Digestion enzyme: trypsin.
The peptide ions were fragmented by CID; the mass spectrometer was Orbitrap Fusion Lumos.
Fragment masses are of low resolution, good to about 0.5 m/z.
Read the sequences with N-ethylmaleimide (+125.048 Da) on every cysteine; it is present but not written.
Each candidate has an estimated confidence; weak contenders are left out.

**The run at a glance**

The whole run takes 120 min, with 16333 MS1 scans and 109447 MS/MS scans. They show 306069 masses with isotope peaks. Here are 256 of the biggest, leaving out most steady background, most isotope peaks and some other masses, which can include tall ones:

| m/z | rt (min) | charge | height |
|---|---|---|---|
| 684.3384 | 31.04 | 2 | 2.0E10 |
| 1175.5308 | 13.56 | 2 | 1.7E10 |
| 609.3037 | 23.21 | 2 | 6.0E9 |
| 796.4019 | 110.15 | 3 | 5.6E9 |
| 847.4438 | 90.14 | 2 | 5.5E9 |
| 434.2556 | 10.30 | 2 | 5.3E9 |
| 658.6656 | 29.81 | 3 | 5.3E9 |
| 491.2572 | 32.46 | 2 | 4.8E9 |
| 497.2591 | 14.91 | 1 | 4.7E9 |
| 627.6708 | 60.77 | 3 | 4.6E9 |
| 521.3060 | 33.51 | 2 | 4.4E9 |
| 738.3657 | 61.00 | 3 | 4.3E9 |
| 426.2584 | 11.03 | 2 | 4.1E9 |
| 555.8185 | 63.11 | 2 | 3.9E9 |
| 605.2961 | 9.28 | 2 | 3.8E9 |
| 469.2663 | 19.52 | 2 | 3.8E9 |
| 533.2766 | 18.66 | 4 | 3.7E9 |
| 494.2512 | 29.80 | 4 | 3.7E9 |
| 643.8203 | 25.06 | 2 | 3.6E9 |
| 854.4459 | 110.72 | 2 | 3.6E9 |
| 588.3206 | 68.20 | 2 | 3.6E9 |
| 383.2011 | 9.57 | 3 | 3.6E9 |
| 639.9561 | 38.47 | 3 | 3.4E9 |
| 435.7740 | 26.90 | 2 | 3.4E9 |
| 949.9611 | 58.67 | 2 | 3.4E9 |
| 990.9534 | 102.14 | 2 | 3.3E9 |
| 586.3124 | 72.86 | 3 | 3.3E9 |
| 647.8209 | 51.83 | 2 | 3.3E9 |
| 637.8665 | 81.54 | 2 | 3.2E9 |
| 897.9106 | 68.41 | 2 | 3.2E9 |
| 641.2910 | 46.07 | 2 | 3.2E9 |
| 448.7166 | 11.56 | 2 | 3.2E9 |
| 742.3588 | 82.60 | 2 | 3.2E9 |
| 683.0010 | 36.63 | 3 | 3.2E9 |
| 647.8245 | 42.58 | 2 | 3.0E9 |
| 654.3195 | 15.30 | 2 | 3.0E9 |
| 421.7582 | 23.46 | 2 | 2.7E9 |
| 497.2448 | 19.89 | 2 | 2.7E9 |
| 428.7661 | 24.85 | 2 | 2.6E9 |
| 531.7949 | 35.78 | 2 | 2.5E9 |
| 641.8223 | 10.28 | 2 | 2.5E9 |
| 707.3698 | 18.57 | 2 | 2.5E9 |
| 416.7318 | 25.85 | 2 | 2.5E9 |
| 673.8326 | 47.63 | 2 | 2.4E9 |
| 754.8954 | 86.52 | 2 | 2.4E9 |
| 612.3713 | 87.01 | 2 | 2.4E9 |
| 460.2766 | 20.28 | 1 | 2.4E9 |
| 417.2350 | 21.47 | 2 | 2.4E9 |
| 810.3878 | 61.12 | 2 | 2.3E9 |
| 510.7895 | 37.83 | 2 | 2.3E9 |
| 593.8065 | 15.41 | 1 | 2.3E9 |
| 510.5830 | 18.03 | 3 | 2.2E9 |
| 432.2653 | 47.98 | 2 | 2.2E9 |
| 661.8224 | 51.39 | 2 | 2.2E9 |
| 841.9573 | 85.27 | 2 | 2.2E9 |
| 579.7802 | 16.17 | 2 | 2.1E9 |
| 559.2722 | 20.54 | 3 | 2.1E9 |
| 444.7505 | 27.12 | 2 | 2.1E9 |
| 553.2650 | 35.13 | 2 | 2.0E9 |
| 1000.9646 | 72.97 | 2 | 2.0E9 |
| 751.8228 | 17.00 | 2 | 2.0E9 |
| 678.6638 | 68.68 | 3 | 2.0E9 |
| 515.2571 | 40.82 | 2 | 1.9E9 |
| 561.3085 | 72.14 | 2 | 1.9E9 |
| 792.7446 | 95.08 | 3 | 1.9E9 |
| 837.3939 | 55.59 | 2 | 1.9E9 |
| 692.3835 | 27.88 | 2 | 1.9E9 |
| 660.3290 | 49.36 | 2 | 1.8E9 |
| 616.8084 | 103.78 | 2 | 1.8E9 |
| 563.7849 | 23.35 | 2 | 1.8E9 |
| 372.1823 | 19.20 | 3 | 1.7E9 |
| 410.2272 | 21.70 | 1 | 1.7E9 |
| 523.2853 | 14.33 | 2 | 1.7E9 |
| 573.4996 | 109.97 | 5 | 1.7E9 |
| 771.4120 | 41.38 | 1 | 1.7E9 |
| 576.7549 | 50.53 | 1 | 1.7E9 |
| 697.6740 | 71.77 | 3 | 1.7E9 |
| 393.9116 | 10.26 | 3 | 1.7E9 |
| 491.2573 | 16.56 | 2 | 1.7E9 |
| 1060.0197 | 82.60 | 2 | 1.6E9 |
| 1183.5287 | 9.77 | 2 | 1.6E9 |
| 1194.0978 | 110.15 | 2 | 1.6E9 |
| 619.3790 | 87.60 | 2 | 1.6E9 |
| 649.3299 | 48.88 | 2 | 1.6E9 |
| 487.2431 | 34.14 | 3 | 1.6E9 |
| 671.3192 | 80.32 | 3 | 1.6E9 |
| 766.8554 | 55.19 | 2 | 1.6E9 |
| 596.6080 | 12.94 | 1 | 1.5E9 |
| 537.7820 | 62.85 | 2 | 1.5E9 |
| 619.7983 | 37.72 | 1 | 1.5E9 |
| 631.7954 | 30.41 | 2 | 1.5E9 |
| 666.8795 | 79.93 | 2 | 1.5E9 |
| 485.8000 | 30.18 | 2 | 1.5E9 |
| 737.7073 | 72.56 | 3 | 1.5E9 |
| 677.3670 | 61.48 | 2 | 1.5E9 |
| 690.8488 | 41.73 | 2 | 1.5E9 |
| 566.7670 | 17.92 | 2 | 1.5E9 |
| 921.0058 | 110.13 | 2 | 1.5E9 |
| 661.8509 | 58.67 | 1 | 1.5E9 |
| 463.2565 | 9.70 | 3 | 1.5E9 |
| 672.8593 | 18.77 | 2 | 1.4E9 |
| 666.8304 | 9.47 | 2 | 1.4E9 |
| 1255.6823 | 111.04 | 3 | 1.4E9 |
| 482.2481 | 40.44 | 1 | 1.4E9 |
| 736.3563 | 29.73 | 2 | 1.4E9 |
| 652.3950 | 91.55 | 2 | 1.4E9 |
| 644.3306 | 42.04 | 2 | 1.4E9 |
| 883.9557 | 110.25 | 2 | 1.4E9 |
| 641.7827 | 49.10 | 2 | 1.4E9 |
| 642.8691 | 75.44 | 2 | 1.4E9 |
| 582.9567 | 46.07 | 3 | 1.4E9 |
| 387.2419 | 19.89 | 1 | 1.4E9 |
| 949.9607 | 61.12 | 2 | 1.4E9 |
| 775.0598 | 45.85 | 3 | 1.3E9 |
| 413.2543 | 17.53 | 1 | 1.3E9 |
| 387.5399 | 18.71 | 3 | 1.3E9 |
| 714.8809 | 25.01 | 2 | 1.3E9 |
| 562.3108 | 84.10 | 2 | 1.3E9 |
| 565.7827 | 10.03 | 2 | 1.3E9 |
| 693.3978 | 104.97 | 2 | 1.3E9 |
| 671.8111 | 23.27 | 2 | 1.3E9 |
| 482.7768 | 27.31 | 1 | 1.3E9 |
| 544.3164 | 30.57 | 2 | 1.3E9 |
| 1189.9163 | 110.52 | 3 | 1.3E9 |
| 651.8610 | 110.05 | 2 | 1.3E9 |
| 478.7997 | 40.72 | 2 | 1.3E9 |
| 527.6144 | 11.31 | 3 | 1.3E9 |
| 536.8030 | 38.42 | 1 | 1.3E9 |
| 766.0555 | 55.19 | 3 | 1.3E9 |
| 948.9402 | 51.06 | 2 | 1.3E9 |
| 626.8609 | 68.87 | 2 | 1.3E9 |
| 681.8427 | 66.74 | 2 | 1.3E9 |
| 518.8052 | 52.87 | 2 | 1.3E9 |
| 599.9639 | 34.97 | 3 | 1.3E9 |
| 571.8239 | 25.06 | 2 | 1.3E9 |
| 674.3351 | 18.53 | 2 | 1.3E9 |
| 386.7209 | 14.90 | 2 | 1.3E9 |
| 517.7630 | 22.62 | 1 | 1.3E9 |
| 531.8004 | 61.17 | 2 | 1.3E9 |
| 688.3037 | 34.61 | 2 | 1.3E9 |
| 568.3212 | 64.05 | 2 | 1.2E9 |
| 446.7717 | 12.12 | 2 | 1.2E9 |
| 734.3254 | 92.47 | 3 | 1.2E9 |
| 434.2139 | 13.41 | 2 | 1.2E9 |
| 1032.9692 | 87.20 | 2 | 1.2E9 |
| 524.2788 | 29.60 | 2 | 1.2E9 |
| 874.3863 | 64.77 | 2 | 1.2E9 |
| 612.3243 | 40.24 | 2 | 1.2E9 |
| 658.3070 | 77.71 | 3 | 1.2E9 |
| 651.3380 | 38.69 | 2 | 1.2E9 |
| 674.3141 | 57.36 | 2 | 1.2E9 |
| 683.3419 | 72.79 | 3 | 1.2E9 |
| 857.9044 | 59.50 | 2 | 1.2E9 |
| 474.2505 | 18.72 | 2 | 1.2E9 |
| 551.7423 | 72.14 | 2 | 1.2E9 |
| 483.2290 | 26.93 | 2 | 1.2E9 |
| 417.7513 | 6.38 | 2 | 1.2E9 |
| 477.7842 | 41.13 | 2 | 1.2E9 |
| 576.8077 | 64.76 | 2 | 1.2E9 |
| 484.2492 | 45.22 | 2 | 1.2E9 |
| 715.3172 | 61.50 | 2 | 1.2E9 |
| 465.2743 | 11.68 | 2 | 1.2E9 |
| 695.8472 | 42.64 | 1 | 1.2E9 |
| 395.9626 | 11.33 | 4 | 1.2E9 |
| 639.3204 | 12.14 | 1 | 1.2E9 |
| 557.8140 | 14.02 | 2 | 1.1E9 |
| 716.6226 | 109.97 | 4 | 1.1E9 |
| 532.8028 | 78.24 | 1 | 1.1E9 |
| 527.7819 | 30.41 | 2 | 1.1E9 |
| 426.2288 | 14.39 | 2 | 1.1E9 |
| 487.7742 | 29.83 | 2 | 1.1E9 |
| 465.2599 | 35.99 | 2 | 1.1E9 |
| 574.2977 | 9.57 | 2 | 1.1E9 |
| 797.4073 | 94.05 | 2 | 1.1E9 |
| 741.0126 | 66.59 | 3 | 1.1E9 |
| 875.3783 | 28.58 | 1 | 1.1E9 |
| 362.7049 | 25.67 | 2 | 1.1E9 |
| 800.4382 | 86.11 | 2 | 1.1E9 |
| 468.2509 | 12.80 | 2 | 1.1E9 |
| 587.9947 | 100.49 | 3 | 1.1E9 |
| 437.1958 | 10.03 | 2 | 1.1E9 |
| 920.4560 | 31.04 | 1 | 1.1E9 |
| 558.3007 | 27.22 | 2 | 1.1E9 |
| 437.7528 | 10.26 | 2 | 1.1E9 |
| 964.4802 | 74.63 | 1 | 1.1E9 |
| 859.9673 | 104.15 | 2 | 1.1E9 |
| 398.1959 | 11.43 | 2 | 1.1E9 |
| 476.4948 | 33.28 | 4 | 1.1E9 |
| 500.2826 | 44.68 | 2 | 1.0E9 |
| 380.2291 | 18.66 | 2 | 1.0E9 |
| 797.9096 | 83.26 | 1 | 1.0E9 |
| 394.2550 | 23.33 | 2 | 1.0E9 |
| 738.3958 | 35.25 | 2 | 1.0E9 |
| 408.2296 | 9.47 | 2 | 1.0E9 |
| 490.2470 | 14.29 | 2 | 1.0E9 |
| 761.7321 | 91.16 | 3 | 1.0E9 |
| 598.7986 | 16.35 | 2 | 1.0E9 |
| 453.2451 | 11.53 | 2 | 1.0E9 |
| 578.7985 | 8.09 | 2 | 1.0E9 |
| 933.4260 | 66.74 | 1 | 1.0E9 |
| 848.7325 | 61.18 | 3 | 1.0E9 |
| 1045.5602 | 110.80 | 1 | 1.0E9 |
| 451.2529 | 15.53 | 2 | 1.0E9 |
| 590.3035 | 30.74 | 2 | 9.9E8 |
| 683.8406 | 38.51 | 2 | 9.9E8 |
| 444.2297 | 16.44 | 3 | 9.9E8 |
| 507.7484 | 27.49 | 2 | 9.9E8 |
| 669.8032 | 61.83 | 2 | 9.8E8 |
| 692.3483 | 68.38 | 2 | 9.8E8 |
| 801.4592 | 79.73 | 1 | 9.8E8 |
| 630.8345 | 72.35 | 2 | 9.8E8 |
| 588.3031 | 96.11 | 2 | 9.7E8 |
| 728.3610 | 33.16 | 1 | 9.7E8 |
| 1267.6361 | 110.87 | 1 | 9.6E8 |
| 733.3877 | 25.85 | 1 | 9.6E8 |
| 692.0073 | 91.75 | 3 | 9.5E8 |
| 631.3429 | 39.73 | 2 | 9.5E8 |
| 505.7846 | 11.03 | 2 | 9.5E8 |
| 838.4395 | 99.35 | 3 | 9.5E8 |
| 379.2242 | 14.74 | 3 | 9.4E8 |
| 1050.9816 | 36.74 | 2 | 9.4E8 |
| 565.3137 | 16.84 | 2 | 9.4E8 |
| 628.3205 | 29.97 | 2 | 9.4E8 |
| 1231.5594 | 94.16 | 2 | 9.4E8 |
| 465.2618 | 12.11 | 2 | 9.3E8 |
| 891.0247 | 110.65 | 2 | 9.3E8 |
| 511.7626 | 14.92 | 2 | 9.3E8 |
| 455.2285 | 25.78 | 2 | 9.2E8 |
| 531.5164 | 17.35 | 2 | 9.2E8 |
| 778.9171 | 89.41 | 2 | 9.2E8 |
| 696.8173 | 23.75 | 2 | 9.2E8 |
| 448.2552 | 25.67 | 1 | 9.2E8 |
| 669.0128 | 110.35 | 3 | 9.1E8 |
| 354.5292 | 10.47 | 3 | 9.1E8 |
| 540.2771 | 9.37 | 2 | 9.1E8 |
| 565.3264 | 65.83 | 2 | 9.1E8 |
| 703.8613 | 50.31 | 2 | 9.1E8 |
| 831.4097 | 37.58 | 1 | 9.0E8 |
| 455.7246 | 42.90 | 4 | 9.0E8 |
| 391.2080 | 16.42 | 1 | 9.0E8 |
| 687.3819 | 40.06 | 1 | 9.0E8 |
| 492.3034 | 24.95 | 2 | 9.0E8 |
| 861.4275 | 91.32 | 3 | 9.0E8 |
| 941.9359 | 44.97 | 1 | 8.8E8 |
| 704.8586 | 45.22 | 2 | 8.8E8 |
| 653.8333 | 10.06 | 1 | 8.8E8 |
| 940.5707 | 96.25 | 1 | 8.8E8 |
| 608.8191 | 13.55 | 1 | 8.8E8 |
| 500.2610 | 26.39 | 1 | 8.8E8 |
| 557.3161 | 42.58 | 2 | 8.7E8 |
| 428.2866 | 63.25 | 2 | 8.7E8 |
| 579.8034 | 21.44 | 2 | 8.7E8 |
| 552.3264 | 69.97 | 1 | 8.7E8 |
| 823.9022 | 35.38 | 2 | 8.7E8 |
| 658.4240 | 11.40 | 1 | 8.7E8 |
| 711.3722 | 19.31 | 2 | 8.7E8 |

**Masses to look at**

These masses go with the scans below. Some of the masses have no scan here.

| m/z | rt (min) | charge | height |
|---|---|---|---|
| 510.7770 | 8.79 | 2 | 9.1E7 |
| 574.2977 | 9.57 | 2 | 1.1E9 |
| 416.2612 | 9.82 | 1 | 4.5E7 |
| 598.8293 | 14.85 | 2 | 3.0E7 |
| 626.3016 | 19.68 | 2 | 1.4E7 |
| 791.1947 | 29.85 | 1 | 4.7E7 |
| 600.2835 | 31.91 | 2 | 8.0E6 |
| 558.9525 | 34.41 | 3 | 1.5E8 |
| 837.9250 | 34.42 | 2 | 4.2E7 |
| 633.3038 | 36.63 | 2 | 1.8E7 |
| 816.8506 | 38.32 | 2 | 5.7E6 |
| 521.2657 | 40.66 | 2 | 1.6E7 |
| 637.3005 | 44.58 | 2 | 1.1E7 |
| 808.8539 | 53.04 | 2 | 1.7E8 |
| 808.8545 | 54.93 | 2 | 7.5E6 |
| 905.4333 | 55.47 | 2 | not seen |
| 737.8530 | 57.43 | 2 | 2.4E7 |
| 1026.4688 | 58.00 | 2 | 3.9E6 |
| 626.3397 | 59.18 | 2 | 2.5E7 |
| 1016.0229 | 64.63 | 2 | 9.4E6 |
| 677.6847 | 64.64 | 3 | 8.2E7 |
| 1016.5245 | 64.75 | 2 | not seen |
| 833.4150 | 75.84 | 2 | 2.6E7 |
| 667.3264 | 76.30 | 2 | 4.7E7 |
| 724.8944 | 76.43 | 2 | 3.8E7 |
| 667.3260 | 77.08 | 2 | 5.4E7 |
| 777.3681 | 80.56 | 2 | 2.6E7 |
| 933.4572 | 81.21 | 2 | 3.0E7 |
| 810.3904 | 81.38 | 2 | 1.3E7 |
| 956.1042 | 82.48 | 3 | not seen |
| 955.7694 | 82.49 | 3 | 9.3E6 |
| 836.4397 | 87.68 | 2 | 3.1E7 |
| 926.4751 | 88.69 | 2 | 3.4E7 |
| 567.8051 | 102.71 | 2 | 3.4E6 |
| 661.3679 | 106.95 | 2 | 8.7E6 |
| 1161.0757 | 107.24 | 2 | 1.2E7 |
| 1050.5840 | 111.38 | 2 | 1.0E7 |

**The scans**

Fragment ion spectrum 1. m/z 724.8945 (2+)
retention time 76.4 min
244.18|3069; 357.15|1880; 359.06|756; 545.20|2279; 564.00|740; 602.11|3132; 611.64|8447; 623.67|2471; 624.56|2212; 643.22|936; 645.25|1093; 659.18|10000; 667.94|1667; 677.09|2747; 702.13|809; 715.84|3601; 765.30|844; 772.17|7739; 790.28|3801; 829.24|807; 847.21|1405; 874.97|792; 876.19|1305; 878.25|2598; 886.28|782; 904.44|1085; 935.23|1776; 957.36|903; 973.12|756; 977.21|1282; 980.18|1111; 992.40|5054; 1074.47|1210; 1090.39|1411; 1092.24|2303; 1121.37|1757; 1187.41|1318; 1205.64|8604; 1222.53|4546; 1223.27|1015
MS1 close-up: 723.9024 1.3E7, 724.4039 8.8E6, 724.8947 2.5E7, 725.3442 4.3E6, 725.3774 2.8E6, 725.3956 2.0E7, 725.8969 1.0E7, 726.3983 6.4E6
Proposed peptide: LITEGYIGGGMLPK [near certain]
Peaks accounted for:
659.18,y7
1205.64,b12
611.64,y12^2
772.17,y8
992.40,y10
1222.53,y12
790.28,b7
715.84,parent-H2O^2
602.11,y6
244.18,y2
677.09,b6
1092.24,b11
545.20,y5
357.15,y3
935.23,y9
1121.37,y11
847.21,b8
1187.41,b12-H2O
1074.47,b11-H2O
904.44,b9
829.24,b8-H2O
886.28,b9-H2O

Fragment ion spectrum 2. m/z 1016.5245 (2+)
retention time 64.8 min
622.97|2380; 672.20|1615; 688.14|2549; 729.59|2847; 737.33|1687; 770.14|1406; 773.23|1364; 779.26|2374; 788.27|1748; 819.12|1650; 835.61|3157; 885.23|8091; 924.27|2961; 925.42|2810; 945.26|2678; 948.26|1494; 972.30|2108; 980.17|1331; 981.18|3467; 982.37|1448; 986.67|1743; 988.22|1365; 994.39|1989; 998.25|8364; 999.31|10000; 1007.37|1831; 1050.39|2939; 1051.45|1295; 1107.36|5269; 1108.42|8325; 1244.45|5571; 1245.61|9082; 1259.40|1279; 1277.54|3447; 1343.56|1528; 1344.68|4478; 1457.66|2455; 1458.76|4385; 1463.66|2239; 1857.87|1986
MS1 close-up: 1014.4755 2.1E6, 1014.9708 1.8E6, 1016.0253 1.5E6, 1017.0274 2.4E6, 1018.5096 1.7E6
Proposed peptide: FDVLVNVHGGGYTGQAGAIR as its M+1 isotope [very likely]; FDVLVN(+0.98)VHGGGYTGQAGAIR [long shot]
Peaks accounted for under the best match:
885.23,y18^2
1244.45,y13
1107.36,y12
981.18,b9
835.61,y17^2
924.27,b8
1050.39,y11
729.59,y15^2
688.14,b6
1457.66,y15
622.97,y13^2
779.26,y16^2
672.20,y7
1343.56,y14
982.37,b9 iso1
770.14,b7-NH3
773.23,y8
1051.45,y11 iso1

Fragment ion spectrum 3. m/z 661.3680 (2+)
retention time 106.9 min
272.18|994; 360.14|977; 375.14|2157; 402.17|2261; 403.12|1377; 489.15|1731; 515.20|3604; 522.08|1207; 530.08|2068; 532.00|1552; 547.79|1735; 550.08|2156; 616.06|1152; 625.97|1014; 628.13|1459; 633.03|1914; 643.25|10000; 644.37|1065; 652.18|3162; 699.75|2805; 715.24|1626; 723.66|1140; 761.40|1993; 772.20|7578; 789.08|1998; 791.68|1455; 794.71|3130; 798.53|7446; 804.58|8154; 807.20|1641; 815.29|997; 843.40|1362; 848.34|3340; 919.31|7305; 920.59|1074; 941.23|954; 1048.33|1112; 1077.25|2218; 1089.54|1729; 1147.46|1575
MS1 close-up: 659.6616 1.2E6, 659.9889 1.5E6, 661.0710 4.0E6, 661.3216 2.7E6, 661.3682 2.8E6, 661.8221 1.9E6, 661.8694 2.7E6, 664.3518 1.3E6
Proposed peptide: MTGLFGSLLQVR [near certain]
Peaks accounted for:
772.20,y7
919.31,y8
515.20,y4
652.18,parent-H2O^2
402.17,y3
550.08,b5
1089.54,y10
807.20,b8
715.24,y6
1147.46,b11
532.00,b5-H2O
628.13,y5
522.08,a5
1048.33,b10

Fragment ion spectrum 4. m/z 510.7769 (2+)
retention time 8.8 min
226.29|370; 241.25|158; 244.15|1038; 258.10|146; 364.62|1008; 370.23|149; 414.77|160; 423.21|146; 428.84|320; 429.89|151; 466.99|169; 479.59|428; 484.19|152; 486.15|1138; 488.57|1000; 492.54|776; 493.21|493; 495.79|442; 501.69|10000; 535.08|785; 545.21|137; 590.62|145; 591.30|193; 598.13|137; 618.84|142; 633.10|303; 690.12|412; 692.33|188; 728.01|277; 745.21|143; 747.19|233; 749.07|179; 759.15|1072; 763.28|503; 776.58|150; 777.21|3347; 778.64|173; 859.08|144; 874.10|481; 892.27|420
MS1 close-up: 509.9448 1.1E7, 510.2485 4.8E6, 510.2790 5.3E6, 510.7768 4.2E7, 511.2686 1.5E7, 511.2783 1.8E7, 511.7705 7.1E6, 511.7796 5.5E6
Proposed peptide: TRVEFGSPK [near certain]
Peaks accounted for:
501.69,parent-H2O^2
777.21,b7
486.15,b4
759.15,b7-H2O
244.15,y2
535.08,y5
763.28,y7
874.10,b8
690.12,b6
633.10,b5

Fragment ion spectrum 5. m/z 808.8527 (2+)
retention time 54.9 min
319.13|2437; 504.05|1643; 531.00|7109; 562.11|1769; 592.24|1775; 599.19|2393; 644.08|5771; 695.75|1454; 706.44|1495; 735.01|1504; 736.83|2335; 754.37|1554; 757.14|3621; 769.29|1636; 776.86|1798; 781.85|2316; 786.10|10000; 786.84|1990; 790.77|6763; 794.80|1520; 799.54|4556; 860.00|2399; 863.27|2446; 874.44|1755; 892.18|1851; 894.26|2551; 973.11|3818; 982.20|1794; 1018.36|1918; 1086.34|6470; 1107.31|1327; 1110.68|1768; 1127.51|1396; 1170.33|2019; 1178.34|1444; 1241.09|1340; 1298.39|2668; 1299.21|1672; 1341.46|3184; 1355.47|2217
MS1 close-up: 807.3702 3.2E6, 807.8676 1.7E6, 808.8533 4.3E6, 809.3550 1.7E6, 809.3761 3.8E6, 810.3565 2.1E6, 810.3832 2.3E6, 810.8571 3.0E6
Proposed peptide: FNNADYDAAMELSR [near certain]
Peaks accounted for:
799.54,parent-H2O^2
894.26,b8-NH3
1355.47,y12
1170.33,y10
892.18,y8
982.20,b9
562.11,b5
504.05,y4

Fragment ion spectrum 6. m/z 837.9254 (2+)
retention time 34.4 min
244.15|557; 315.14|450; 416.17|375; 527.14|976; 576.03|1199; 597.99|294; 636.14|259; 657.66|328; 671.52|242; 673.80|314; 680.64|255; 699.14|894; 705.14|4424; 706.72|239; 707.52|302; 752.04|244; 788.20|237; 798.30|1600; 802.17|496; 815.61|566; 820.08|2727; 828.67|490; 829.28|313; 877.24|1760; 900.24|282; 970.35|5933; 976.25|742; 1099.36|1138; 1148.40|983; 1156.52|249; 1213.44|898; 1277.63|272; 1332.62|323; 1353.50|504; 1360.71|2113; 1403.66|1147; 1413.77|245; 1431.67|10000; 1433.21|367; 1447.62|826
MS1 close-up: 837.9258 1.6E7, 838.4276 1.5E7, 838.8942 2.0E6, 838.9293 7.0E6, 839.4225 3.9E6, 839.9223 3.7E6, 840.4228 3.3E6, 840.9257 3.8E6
Proposed peptide: ARGLETAVGDEGGFAPK [near certain]
Peaks accounted for:
1431.67,b15
970.35,b10
705.14,y7
820.08,y8
1360.71,b14
877.24,y9
798.30,b8
576.03,y6
1403.66,a15
1099.36,b11
1148.40,y12
527.14,b5
1213.44,b13
699.14,b7
1447.62,y15
976.25,y10
244.15,y2
315.14,y3
1332.62,a14
1277.63,y13
680.64,b14^2
1156.52,b12

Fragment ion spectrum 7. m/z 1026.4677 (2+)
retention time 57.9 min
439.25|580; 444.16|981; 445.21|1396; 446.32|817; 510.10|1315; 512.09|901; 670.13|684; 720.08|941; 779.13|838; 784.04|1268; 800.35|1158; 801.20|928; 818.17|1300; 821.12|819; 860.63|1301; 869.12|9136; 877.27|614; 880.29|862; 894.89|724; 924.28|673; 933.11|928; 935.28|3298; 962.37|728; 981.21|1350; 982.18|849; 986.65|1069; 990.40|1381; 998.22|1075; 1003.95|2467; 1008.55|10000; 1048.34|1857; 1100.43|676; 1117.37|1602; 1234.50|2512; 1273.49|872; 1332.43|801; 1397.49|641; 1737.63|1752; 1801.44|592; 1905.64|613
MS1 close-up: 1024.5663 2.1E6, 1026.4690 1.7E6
Proposed peptide: DAQPENYWINTSSNDAVK [near certain]
Peaks accounted for:
869.12,y15^2
935.28,y9
1234.50,y11
1048.34,y10
1737.63,y15
1117.37,b9
818.17,b7
720.08,y7
821.12,y8 or y14^2
1332.43,b11
1100.43,b9-NH3
924.28,y16-H2O^2
1397.49,y12
1905.64,b17

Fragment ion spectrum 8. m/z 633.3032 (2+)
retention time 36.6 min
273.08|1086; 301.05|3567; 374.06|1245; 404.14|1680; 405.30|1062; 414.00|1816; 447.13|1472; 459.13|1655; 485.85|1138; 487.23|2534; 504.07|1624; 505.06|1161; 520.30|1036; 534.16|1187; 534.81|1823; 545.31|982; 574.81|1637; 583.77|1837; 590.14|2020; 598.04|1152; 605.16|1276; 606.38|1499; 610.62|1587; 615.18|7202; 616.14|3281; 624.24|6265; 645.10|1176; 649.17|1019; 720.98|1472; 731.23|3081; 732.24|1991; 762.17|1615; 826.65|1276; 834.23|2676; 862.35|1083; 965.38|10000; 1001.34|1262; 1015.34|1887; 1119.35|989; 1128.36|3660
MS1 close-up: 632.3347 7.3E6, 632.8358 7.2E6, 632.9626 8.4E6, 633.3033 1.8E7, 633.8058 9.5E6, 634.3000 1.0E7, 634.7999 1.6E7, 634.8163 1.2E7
Proposed peptide: HYMLMGELSGK [near certain]
Peaks accounted for:
965.38,y9
624.24,parent-H2O^2
1128.36,y10
301.05,b2
834.23,y8
590.14,y6
414.00,b3-H2O
404.14,y4
720.98,y7
273.08,a2 or y3-H2O
862.35,b7
1119.35,b10
545.31,b4

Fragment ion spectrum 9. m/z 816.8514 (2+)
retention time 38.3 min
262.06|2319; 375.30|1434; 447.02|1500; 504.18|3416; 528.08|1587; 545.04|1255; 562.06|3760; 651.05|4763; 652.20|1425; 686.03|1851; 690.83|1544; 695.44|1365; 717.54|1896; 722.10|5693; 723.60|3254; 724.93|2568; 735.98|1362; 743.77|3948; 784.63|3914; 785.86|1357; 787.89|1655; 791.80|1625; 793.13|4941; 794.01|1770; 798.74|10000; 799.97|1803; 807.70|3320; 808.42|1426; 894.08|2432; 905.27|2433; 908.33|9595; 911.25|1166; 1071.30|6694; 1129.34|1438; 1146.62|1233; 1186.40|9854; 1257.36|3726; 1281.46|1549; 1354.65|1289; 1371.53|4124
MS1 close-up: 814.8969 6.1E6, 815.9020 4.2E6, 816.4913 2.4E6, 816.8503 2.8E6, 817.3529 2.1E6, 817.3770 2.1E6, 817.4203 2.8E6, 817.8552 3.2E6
Compared with scan 5, the neutral mass is about 16.00 Da heavier. Recurring here: scan 5's b5 and y4. Moved by the same mass: scan 5's y8 to 908.33, y10 to 1186.40, y12 to 1371.53.
Proposed peptide: FNNADYDAAM(+15.99)ELSR [near certain]
Peaks accounted for:
1186.40,y10
908.33,y8
1071.30,y9
722.10,y6
793.13,y7
651.05,y5
1371.53,y12
743.77,y13^2
562.06,b5
1257.36,y11
504.18,y4
807.70,parent-H2O^2
724.93,b6
894.08,b8-NH3
262.06,y2 or b2
686.03,y12^2
794.01,y7 iso1
447.02,b4
1129.34,b10
375.30,y3
652.20,y5 iso1
545.04,b5-NH3
911.25,b8

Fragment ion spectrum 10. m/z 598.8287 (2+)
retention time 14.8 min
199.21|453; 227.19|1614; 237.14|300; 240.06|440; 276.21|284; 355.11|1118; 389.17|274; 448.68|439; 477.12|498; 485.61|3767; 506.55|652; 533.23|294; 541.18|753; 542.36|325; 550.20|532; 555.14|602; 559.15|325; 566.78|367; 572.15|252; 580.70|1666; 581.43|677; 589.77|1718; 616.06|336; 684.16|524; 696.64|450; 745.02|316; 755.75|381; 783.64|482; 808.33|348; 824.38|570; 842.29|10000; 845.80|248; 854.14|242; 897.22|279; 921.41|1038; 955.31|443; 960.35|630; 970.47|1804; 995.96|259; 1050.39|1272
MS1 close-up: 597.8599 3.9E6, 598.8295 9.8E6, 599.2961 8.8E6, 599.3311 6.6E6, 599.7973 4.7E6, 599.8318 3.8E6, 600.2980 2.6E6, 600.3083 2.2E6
Proposed peptide: PEKPENIIEK [near certain]
Peaks accounted for:
842.29,y7
485.61,y8^2
970.47,y8
589.77,parent-H2O^2
227.19,b2
1050.39,b9
355.11,b3
921.41,b8
824.38,y7-H2O
550.20,y9^2
199.21,a2
808.33,b7
276.21,y2
389.17,y3

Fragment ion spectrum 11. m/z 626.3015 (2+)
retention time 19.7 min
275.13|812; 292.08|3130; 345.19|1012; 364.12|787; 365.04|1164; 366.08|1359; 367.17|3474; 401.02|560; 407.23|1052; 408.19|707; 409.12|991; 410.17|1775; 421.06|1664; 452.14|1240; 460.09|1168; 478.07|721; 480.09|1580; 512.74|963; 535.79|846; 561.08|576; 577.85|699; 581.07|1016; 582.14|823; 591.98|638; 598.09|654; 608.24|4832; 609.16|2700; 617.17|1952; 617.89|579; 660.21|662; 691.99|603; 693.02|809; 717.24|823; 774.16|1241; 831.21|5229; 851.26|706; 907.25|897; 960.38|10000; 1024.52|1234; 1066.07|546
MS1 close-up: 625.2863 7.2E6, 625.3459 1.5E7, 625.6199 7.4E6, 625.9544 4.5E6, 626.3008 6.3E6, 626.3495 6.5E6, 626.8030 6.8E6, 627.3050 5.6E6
Proposed peptide: YQEGGGSIDGLR [near certain]
Peaks accounted for:
960.38,y10
831.21,y9
292.08,b2
617.17,parent-H2O^2
421.06,b3
774.16,y8 or b8-H2O
460.09,y4 or b4-H2O
407.23,y9-H2O^2
345.19,y3
907.25,b9
535.79,y11-H2O^2
717.24,y7
275.13,b2-NH3
478.07,b4
660.21,y6
591.98,b6

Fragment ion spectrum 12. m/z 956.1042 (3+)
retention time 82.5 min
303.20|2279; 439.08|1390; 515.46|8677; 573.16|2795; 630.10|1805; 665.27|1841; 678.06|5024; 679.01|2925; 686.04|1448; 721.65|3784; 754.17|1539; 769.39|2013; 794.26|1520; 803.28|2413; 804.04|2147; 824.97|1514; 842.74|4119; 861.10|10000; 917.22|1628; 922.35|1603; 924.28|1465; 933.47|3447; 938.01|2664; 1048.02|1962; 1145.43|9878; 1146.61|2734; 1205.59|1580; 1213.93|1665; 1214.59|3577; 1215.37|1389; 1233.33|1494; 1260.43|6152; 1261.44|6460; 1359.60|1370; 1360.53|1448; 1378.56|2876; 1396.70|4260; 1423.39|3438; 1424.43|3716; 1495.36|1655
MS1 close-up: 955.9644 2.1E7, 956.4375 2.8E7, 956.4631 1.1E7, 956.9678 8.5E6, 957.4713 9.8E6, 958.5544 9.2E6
Proposed peptide: ALAHSTMISSDVSAAYDPMYTDVYEK as its M+1 isotope [very likely]
Peaks accounted for:
861.10,b17^2
1145.43,y9
1260.43,y10
721.65,b15^2
933.47,y16^2
1423.39,y11
573.16,y9^2
1146.61,y9 iso1
803.28,b16^2
1213.93,b23^2
917.22,y7
754.17,y6
794.26,b16-H2O^2
686.04,b14^2
1360.53,b25^2
439.08,y3

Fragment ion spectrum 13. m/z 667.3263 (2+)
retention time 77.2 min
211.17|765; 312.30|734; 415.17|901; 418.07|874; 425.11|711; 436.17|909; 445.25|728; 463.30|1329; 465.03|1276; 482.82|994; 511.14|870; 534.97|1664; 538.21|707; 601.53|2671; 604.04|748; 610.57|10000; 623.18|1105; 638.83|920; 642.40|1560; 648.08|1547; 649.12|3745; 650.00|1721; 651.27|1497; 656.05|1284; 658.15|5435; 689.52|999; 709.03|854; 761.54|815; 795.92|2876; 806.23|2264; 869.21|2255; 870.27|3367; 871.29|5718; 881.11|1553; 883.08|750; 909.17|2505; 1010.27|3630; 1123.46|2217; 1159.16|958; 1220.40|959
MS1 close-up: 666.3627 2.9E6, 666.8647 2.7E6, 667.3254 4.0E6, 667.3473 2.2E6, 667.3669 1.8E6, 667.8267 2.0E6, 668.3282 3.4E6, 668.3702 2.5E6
Proposed peptide: IPLTICDYDR [near certain]
Peaks accounted for:
610.57,y9^2
658.15,parent-H2O^2
1010.27,y7
795.92,y5
909.17,y6
1123.46,y8
881.11,b7
1220.40,y9
1159.16,b9
436.17,y3-NH3
211.17,b2
425.11,b4
538.21,b5

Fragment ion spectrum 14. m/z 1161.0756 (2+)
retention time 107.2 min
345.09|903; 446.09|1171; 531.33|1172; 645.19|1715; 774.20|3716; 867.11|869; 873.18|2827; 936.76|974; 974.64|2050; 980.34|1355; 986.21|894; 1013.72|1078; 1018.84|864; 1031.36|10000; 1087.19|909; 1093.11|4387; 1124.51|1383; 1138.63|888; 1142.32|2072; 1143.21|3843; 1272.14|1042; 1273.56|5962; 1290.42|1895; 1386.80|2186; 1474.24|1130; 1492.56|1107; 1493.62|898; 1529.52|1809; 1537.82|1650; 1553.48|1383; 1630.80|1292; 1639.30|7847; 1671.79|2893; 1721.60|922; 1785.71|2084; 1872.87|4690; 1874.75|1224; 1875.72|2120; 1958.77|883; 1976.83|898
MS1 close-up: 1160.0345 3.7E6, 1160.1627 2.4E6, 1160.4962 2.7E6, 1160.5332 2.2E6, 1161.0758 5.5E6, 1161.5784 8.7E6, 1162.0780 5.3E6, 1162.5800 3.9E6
Proposed peptide: YSVVSNGCLIEGTVENSVIGR [near certain]
Peaks accounted for:
1031.36,y10
1273.56,y12
1872.87,y17
774.20,y7
1671.79,y15
873.18,y8
1386.80,y13
1785.71,y16
1142.32,y11-H2O
974.64,y9
1290.42,b11
1529.52,b14-H2O
645.19,y6
531.33,y5
936.76,y17^2
345.09,y3
1976.83,b18
986.21,y18^2
1958.77,b18-H2O

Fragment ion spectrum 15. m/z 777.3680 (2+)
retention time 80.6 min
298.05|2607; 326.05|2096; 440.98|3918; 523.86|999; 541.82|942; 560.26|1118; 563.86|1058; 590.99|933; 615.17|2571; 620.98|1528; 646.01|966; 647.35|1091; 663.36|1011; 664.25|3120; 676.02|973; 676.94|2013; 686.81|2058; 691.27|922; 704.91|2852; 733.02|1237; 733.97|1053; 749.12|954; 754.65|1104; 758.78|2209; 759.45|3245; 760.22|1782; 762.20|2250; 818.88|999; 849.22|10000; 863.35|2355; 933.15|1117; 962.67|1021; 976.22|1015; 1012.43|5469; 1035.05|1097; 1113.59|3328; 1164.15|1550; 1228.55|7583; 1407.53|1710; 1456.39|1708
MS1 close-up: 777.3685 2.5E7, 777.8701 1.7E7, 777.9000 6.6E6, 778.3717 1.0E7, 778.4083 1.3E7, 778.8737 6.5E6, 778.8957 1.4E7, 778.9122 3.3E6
Proposed peptide: PCDTYSFNQLIK [near certain]
Peaks accounted for:
849.22,y7
1228.55,y10
1012.43,y8
440.98,b3
1113.59,y9
704.91,b5
298.05,a2
615.17,y5
762.20,y6
326.05,b2
1407.53,b11
1456.39,y11
1164.15,b9-NH3
523.86,b4-H2O
541.82,b4

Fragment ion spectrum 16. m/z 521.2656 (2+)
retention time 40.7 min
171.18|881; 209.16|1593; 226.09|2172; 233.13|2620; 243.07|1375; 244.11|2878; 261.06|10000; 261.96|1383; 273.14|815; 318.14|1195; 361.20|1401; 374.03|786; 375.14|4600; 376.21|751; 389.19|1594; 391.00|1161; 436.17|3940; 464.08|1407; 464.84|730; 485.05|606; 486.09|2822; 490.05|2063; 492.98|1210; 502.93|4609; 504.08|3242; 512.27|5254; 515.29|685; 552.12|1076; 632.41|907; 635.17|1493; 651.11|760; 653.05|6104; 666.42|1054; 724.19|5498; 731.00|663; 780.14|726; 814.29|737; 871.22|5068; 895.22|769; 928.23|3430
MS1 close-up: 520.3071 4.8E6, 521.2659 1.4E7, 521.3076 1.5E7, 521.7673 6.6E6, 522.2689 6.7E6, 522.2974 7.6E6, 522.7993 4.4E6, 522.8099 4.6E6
Proposed peptide: LGFAYVEDK [near certain]
Peaks accounted for:
653.05,y5
724.19,y6
512.27,parent-H2O^2
871.22,y7
436.17,y7^2
928.23,y8
490.05,y4
389.19,b4
635.17,y5-H2O
261.96,y2
318.14,b3 or y5-H2O^2
391.00,y3
552.12,b5
374.03,y3-NH3
895.22,b8
651.11,b6
780.14,b7

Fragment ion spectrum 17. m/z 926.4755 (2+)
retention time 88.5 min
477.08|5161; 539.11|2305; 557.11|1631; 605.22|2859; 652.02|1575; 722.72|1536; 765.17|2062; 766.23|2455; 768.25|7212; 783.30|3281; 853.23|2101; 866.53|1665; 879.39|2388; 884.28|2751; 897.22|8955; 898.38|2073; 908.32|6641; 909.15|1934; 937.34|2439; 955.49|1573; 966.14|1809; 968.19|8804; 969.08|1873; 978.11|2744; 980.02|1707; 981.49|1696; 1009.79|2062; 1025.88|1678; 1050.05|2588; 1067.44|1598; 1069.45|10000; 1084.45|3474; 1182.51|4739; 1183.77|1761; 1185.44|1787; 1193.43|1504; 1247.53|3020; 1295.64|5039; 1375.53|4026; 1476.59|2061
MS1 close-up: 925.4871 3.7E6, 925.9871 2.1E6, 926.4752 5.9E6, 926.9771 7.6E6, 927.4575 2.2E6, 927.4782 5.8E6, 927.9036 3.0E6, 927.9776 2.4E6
Proposed peptide: SIENILLTAEYQTSNR [near certain]
Peaks accounted for:
1069.45,y9
897.22,y7
968.19,y8
768.25,y6
477.08,y4
1295.64,y11
1182.51,y10
1375.53,b12
1084.45,b10
783.30,b7
1247.53,b11
605.22,y5
884.28,b8
766.23,b7-NH3
937.34,b9-H2O
539.11,b5-H2O
898.38,y7 iso1
765.17,b7-H2O
1476.59,b13
969.08,y8 iso1
557.11,b5
1067.44,b10-NH3
955.49,b9

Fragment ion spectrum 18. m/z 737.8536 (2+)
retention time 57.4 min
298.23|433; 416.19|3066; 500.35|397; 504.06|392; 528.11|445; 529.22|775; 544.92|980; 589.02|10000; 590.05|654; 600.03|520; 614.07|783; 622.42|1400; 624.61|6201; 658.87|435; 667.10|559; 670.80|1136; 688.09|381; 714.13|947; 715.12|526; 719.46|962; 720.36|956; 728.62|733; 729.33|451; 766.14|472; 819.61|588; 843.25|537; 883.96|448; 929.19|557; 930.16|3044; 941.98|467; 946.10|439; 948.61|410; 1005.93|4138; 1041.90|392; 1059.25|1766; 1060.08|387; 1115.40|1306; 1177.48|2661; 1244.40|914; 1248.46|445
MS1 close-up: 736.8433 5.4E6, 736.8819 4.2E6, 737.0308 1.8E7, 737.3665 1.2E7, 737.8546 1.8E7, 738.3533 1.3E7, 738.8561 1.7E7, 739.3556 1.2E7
Proposed peptide: VMENASENAIFLH [near certain]
Peaks accounted for:
416.19,y3
930.16,y8
1059.25,b10
622.42,y11^2
1115.40,y10
544.92,b5
714.13,y6
1244.40,y11
614.07,b6-H2O
529.22,y4
728.62,parent-H2O^2
929.19,b9-NH3
843.25,y7
715.12,y6 iso1
600.03,y5
528.11,b5-NH3
946.10,b9
1060.08,b10 iso1
688.09,y12^2

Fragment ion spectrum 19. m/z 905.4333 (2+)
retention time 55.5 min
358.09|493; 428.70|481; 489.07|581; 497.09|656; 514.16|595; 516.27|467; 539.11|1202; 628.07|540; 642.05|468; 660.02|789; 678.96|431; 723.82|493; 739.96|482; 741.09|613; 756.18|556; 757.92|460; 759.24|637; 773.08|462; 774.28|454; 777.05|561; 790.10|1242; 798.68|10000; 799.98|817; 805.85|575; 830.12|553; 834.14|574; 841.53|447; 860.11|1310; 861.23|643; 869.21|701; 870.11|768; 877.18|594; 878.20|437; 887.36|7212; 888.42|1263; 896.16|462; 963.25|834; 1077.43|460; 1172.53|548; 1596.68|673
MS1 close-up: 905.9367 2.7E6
Proposed peptide: NVPYMQNPEVVNSYR [toss-up]
Peaks accounted for:
798.68,y13^2
790.10,y13-H2O^2
539.11,y4
963.25,y8
1596.68,y13
830.12,b7-NH3
1172.53,b10
1077.43,y9

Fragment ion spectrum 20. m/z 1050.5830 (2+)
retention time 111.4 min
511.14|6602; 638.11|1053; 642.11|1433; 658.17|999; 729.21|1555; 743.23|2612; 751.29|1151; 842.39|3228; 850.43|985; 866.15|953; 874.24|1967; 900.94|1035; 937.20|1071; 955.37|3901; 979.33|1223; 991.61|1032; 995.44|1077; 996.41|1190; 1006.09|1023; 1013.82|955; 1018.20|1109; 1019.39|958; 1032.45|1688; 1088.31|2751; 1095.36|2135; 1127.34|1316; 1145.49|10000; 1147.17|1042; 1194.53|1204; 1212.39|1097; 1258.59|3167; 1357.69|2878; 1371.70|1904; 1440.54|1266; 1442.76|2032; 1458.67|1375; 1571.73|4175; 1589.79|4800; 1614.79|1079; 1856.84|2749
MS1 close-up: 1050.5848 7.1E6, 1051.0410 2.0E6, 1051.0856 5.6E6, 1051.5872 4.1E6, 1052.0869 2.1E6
Proposed peptide: IGAGFIVALLGDVMTMPGLPK [near certain]
Peaks accounted for:
1145.49,y11
511.14,y5
1589.79,b16
1571.73,b16-H2O
955.37,b10
842.39,b9
1258.59,y12
1357.69,b14
1088.31,y10
1856.84,b19
743.23,y7
1442.76,y14
874.24,y8
1371.70,y13
729.21,b8
642.11,y6
1458.67,b15
1127.34,b12 or y11-H2O
1440.54,b15-H2O
658.17,b7

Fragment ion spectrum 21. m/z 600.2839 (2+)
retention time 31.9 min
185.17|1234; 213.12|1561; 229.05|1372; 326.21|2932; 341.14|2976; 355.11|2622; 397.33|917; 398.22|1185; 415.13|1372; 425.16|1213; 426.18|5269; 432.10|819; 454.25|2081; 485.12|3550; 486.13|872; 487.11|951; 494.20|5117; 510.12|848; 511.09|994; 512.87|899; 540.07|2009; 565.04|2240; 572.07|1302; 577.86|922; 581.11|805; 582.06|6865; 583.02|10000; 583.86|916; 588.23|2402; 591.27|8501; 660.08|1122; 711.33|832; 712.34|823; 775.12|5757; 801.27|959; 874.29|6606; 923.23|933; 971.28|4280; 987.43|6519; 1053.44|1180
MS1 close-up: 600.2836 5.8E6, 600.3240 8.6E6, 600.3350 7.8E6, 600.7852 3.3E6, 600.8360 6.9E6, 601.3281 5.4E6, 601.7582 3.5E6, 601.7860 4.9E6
Proposed peptide: IDSGDMAYISK [near certain]
Peaks accounted for:
591.27,parent-H2O^2
971.28,y9
355.11,b4-H2O
229.05,b2
1053.44,b10
510.12,y4
581.11,y5

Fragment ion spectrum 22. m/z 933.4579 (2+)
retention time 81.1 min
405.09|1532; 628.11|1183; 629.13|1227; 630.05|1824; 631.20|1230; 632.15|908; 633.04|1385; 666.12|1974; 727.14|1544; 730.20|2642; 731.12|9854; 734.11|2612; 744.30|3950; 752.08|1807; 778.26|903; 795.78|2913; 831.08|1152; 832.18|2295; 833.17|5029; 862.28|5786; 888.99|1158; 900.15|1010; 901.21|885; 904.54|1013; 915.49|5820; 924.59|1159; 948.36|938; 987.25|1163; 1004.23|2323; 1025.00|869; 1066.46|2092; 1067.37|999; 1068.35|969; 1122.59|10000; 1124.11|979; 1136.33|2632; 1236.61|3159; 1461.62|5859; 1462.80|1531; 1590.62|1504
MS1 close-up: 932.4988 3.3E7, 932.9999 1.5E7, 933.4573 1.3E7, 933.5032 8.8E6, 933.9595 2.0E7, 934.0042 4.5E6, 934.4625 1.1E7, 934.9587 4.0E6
Proposed peptide: FQEPQNPYPVFDSIGK [very likely]
Peaks accounted for:
1122.59,y10
731.12,y13^2
1461.62,y13
862.28,y8
744.30,b6
1236.61,y11
795.78,y14^2
1004.23,b8
666.12,y6
630.05,b5
727.14,b6-NH3
405.09,b3
1462.80,y13 iso1
1590.62,y14
987.25,b8-NH3
924.59,parent-H2O^2

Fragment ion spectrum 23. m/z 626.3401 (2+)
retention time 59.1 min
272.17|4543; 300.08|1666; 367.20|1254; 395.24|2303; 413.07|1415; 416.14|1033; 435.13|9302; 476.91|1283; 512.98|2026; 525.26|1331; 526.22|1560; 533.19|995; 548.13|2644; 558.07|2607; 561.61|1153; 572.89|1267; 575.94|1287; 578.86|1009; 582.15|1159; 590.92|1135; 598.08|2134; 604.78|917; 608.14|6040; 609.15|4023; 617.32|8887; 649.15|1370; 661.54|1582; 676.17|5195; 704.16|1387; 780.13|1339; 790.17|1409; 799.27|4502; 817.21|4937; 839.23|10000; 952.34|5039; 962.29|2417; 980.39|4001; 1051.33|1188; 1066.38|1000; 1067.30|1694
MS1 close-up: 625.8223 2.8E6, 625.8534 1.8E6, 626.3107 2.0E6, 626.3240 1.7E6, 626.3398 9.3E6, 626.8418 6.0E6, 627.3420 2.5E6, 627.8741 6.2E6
Proposed peptide: EAVIYQIYPR [near certain]
Peaks accounted for:
839.23,y6
435.13,y3
617.32,parent-H2O^2
676.17,y5
952.34,y7
817.21,b7
272.17,y2 or a3
799.27,b7-H2O
980.39,b8
548.13,y4
558.07,b5-H2O
962.29,b8-H2O
300.08,b3
526.22,y8^2
413.07,b4
704.16,b6
1051.33,y8
561.61,y9^2

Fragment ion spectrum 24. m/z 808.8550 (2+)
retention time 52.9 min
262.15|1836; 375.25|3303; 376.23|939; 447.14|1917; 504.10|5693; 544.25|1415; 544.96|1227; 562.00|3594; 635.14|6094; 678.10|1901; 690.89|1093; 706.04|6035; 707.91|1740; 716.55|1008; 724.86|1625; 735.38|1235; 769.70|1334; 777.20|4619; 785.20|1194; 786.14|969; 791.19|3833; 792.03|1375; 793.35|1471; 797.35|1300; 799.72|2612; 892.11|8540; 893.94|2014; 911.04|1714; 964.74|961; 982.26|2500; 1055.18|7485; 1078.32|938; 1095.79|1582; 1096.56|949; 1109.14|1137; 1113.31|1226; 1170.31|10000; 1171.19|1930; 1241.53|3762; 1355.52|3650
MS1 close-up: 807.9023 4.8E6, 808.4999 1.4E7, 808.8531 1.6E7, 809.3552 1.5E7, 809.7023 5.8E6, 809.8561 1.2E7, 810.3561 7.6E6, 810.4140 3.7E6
Same precursor as scan 5, but 2 min earlier. The peaks in common include that scan's b5, b9, y4, y8, y10 and y12.
Proposed peptide: FNNADYDAAMELSR [near certain]
Peaks accounted for:
1170.31,y10
892.11,y8
1055.18,y9
635.14,y5
706.04,y6
504.10,y4
777.20,y7
1241.53,y11
1355.52,y12
562.00,b5
375.25,y3
799.72,parent-H2O^2
982.26,b9
1171.19,y10 iso1
447.14,b4
678.10,y12^2
262.15,y2 or b2
707.91,b6-NH3
911.04,b8
735.38,y13^2
544.96,b5-NH3
1113.31,b10
376.23,y3 iso1

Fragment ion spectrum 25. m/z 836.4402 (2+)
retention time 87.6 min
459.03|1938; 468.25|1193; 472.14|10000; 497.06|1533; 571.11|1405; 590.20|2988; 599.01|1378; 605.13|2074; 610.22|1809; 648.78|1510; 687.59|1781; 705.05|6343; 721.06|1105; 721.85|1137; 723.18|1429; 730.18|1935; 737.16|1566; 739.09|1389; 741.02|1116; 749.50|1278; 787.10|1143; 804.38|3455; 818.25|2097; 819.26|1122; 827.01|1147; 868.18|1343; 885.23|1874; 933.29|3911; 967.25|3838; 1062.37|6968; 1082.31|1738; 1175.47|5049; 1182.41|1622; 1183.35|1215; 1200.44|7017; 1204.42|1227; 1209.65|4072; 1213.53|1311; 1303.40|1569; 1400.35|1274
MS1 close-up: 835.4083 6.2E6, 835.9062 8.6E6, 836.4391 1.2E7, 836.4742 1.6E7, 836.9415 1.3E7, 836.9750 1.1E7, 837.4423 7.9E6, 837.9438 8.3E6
Proposed peptide: LLAAQLEEVDMNGLR [near certain]
Peaks accounted for:
1062.37,y9
705.05,y6
1175.47,y10
933.29,y8
967.25,b9
804.38,y7
590.20,y5
459.03,y4
610.22,b6
687.59,y12^2
1082.31,b10
1303.40,y11
497.06,b5
723.18,y13^2
739.09,b7
868.18,b8
1213.53,b11
787.10,y7-NH3

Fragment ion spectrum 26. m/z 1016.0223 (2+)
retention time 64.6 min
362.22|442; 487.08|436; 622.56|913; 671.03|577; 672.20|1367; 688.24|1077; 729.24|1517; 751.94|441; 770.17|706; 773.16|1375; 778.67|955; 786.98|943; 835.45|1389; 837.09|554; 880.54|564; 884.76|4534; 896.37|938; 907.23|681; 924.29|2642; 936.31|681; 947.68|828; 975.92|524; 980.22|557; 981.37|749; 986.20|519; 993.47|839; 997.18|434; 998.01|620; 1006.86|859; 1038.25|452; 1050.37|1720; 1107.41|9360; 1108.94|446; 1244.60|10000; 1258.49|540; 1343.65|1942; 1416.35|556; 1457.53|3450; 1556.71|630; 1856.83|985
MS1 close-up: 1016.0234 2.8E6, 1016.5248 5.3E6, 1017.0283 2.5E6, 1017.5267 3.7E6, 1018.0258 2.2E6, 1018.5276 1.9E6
Proposed peptide: FDVLVNVHGGGYTGQAGAIR [near certain]
Peaks accounted for:
1244.60,y13
1107.41,y12
884.76,y18^2
1457.53,y15
924.29,b8
1343.65,y14
1050.37,y11
729.24,y15^2
835.45,y17^2
773.16,y8
672.20,y7
688.24,b6
1856.83,b19
778.67,y16^2
786.98,b7
896.37,a8
622.56,y13^2
1006.86,parent-H2O^2
993.47,y10
981.37,b9
770.17,b7-NH3
907.23,b8-NH3
936.31,y9
1556.71,y16
671.03,b6-NH3
1416.35,b14
1258.49,b12
1038.25,b10
362.22,b3
487.08,y5

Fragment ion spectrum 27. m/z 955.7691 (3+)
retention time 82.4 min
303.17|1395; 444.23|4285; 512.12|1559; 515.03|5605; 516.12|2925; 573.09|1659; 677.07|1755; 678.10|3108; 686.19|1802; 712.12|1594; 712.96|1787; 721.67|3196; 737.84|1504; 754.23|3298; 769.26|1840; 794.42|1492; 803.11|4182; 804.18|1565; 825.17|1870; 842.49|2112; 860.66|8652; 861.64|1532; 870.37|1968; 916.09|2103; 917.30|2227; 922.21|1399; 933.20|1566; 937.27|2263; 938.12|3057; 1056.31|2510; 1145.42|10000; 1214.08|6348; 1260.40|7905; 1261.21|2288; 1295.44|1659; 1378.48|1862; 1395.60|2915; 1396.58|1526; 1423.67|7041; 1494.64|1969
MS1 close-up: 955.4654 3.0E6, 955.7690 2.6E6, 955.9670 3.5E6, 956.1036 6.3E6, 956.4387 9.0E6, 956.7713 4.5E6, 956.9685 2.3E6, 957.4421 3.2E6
Proposed peptide: ALAHSTMISSDVSAAYDPMYTDVYEK [very likely]
Peaks accounted for:
1145.42,y9
860.66,b17^2
1260.40,y10
1423.67,y11
1214.08,b23^2
803.11,b16^2
754.23,y6
721.67,b15^2
1056.31,b20^2
1261.21,y10 iso1
917.30,y7
1494.64,y12
825.17,b8
686.19,b14^2
712.96,b15-H2O^2
573.09,y9^2
1295.44,b24^2
712.12,b7 or y11^2
794.42,b16-H2O^2

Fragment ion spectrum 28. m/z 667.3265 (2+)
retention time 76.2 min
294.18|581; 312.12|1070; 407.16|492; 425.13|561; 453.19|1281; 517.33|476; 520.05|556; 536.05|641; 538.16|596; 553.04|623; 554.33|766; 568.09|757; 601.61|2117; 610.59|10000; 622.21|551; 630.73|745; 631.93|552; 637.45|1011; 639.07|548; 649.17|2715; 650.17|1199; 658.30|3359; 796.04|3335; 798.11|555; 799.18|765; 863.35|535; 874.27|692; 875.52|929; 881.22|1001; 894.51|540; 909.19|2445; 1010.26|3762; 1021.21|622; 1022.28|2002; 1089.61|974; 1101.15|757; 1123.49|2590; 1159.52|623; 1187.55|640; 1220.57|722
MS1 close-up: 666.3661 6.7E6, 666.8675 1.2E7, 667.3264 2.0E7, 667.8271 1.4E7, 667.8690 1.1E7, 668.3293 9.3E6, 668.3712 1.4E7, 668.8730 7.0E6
The same precursor as scan 13. Recurring here: that scan's b7, b9, y5, y6, y7, y8, y9 and y9^2.
Proposed peptide: IPLTICDYDR [near certain]
Peaks accounted for:
610.59,y9^2
1010.26,y7
658.30,parent-H2O^2
796.04,y5
1123.49,y8
909.19,y6
601.61,y9-H2O^2
453.19,y3
881.22,b7
568.09,y4
1220.57,y9
1159.52,b9
538.16,b5
425.13,b4
863.35,b7-H2O
407.16,b4-H2O

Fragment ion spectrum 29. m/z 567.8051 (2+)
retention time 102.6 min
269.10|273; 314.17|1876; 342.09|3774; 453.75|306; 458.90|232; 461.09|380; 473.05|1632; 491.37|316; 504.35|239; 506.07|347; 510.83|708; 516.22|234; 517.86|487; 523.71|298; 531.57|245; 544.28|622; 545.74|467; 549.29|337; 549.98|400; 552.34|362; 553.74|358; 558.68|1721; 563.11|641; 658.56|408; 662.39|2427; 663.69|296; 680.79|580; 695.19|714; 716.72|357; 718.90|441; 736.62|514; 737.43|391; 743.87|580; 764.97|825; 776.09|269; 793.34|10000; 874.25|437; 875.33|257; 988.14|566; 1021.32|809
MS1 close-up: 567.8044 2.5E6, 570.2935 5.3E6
Proposed peptide: LCMVGFVLK [near certain]
Peaks accounted for:
793.34,y7
342.09,b2
662.39,y6
314.17,a2
558.68,parent-H2O^2
473.05,b3
1021.32,y8
563.11,y5
506.07,y4
776.09,b6

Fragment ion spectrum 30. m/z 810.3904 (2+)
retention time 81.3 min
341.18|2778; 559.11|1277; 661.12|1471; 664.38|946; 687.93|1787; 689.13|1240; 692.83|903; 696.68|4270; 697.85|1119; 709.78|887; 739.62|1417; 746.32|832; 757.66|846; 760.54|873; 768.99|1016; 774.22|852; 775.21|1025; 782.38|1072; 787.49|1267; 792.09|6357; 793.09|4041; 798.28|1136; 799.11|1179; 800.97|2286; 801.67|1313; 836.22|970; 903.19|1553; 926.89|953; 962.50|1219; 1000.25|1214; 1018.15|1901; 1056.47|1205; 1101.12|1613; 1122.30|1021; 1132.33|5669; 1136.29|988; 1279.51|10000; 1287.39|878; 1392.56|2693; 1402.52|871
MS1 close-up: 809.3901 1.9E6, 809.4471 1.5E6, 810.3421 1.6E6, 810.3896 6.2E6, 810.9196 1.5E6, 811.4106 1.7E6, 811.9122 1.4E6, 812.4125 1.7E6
Proposed peptide: NLLFNDNTECLAK [near certain]
Peaks accounted for:
1279.51,y10
1132.33,y9
696.68,y11^2
341.18,b3
1392.56,y11
1018.15,y8
903.19,y7
559.11,y4
1000.25,y8-H2O
1402.52,b11

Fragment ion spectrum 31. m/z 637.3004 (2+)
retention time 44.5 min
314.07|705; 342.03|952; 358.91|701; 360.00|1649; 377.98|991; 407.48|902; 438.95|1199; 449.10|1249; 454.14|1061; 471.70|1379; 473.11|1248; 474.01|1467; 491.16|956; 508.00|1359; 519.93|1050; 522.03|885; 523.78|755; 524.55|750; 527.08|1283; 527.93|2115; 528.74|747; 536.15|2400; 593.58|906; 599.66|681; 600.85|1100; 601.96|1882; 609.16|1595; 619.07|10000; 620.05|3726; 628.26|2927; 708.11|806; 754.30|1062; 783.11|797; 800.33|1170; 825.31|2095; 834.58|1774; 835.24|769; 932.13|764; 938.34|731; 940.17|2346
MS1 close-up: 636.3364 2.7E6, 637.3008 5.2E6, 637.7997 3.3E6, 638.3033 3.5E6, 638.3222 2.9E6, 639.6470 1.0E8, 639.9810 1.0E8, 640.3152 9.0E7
Proposed peptide: YGLDADSIYEK [likely]
Peaks accounted for:
628.26,parent-H2O^2
940.17,y8
825.31,y7
527.08,y9^2
449.10,b4
438.95,y3
754.30,y6
519.93,b5
835.24,b8

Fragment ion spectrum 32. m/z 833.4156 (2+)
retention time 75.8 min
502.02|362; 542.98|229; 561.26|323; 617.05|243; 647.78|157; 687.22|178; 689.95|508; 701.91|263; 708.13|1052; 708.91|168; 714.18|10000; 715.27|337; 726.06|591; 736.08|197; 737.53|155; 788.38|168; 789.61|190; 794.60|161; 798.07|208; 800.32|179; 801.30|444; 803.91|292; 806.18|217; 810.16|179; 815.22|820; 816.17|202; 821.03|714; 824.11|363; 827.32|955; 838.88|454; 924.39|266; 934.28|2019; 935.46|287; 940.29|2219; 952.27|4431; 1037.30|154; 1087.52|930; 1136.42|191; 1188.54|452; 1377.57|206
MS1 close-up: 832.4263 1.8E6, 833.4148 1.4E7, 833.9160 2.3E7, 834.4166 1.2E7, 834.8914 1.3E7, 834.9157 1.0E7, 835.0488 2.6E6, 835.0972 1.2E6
Proposed peptide: EGYQTFIIPDNVGGR [near certain]
Peaks accounted for:
714.18,y7
952.27,b8
940.29,y9
934.28,b8-H2O
708.13,b6-H2O
827.32,y8
1087.52,y10
821.03,b7-H2O
726.06,b6
1188.54,y11
502.02,y5
715.27,y7 iso1
935.46,b8-H2O iso1
924.39,a8
617.05,y6
1377.57,b12

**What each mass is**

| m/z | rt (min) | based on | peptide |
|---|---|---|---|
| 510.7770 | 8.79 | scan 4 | TRVEFGSPK |
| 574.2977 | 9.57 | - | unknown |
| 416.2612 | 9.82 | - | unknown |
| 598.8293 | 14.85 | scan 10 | PEKPENIIEK |
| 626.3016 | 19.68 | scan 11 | YQEGGGSIDGLR |
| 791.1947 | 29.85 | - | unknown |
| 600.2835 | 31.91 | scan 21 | IDSGDMAYISK |
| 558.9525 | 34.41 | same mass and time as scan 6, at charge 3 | ARGLETAVGDEGGFAPK |
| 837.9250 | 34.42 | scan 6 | ARGLETAVGDEGGFAPK |
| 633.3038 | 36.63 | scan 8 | HYMLMGELSGK |
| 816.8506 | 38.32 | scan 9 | FNNADYDAAM(+15.99)ELSR |
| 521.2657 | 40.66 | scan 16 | LGFAYVEDK |
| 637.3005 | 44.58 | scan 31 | YGLDADSIYEK (uncertain) |
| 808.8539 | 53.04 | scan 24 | FNNADYDAAMELSR |
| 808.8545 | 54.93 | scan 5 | FNNADYDAAMELSR |
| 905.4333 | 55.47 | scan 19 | NVPYMQNPEVVNSYR (uncertain) |
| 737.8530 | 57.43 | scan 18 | VMENASENAIFLH |
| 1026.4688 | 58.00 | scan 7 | DAQPENYWINTSSNDAVK |
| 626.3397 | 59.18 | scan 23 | EAVIYQIYPR |
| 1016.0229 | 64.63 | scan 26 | FDVLVNVHGGGYTGQAGAIR |
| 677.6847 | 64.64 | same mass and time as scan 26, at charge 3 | FDVLVNVHGGGYTGQAGAIR |
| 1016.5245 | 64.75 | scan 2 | FDVLVNVHGGGYTGQAGAIR as its M+1 isotope |
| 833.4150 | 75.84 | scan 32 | EGYQTFIIPDNVGGR |
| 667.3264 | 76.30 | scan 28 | IPLTICDYDR |
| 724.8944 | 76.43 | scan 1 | LITEGYIGGGMLPK |
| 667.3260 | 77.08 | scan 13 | IPLTICDYDR |
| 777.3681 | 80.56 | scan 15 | PCDTYSFNQLIK |
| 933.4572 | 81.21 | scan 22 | FQEPQNPYPVFDSIGK |
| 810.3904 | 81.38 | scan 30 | NLLFNDNTECLAK |
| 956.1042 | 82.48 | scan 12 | ALAHSTMISSDVSAAYDPMYTDVYEK as its M+1 isotope |
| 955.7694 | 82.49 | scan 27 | ALAHSTMISSDVSAAYDPMYTDVYEK |
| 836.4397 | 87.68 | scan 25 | LLAAQLEEVDMNGLR |
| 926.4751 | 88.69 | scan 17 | SIENILLTAEYQTSNR |
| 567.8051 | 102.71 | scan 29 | LCMVGFVLK |
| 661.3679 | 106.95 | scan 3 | MTGLFGSLLQVR |
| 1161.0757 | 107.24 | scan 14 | YSVVSNGCLIEGTVENSVIGR |
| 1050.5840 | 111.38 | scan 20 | IGAGFIVALLGDVMTMPGLPK |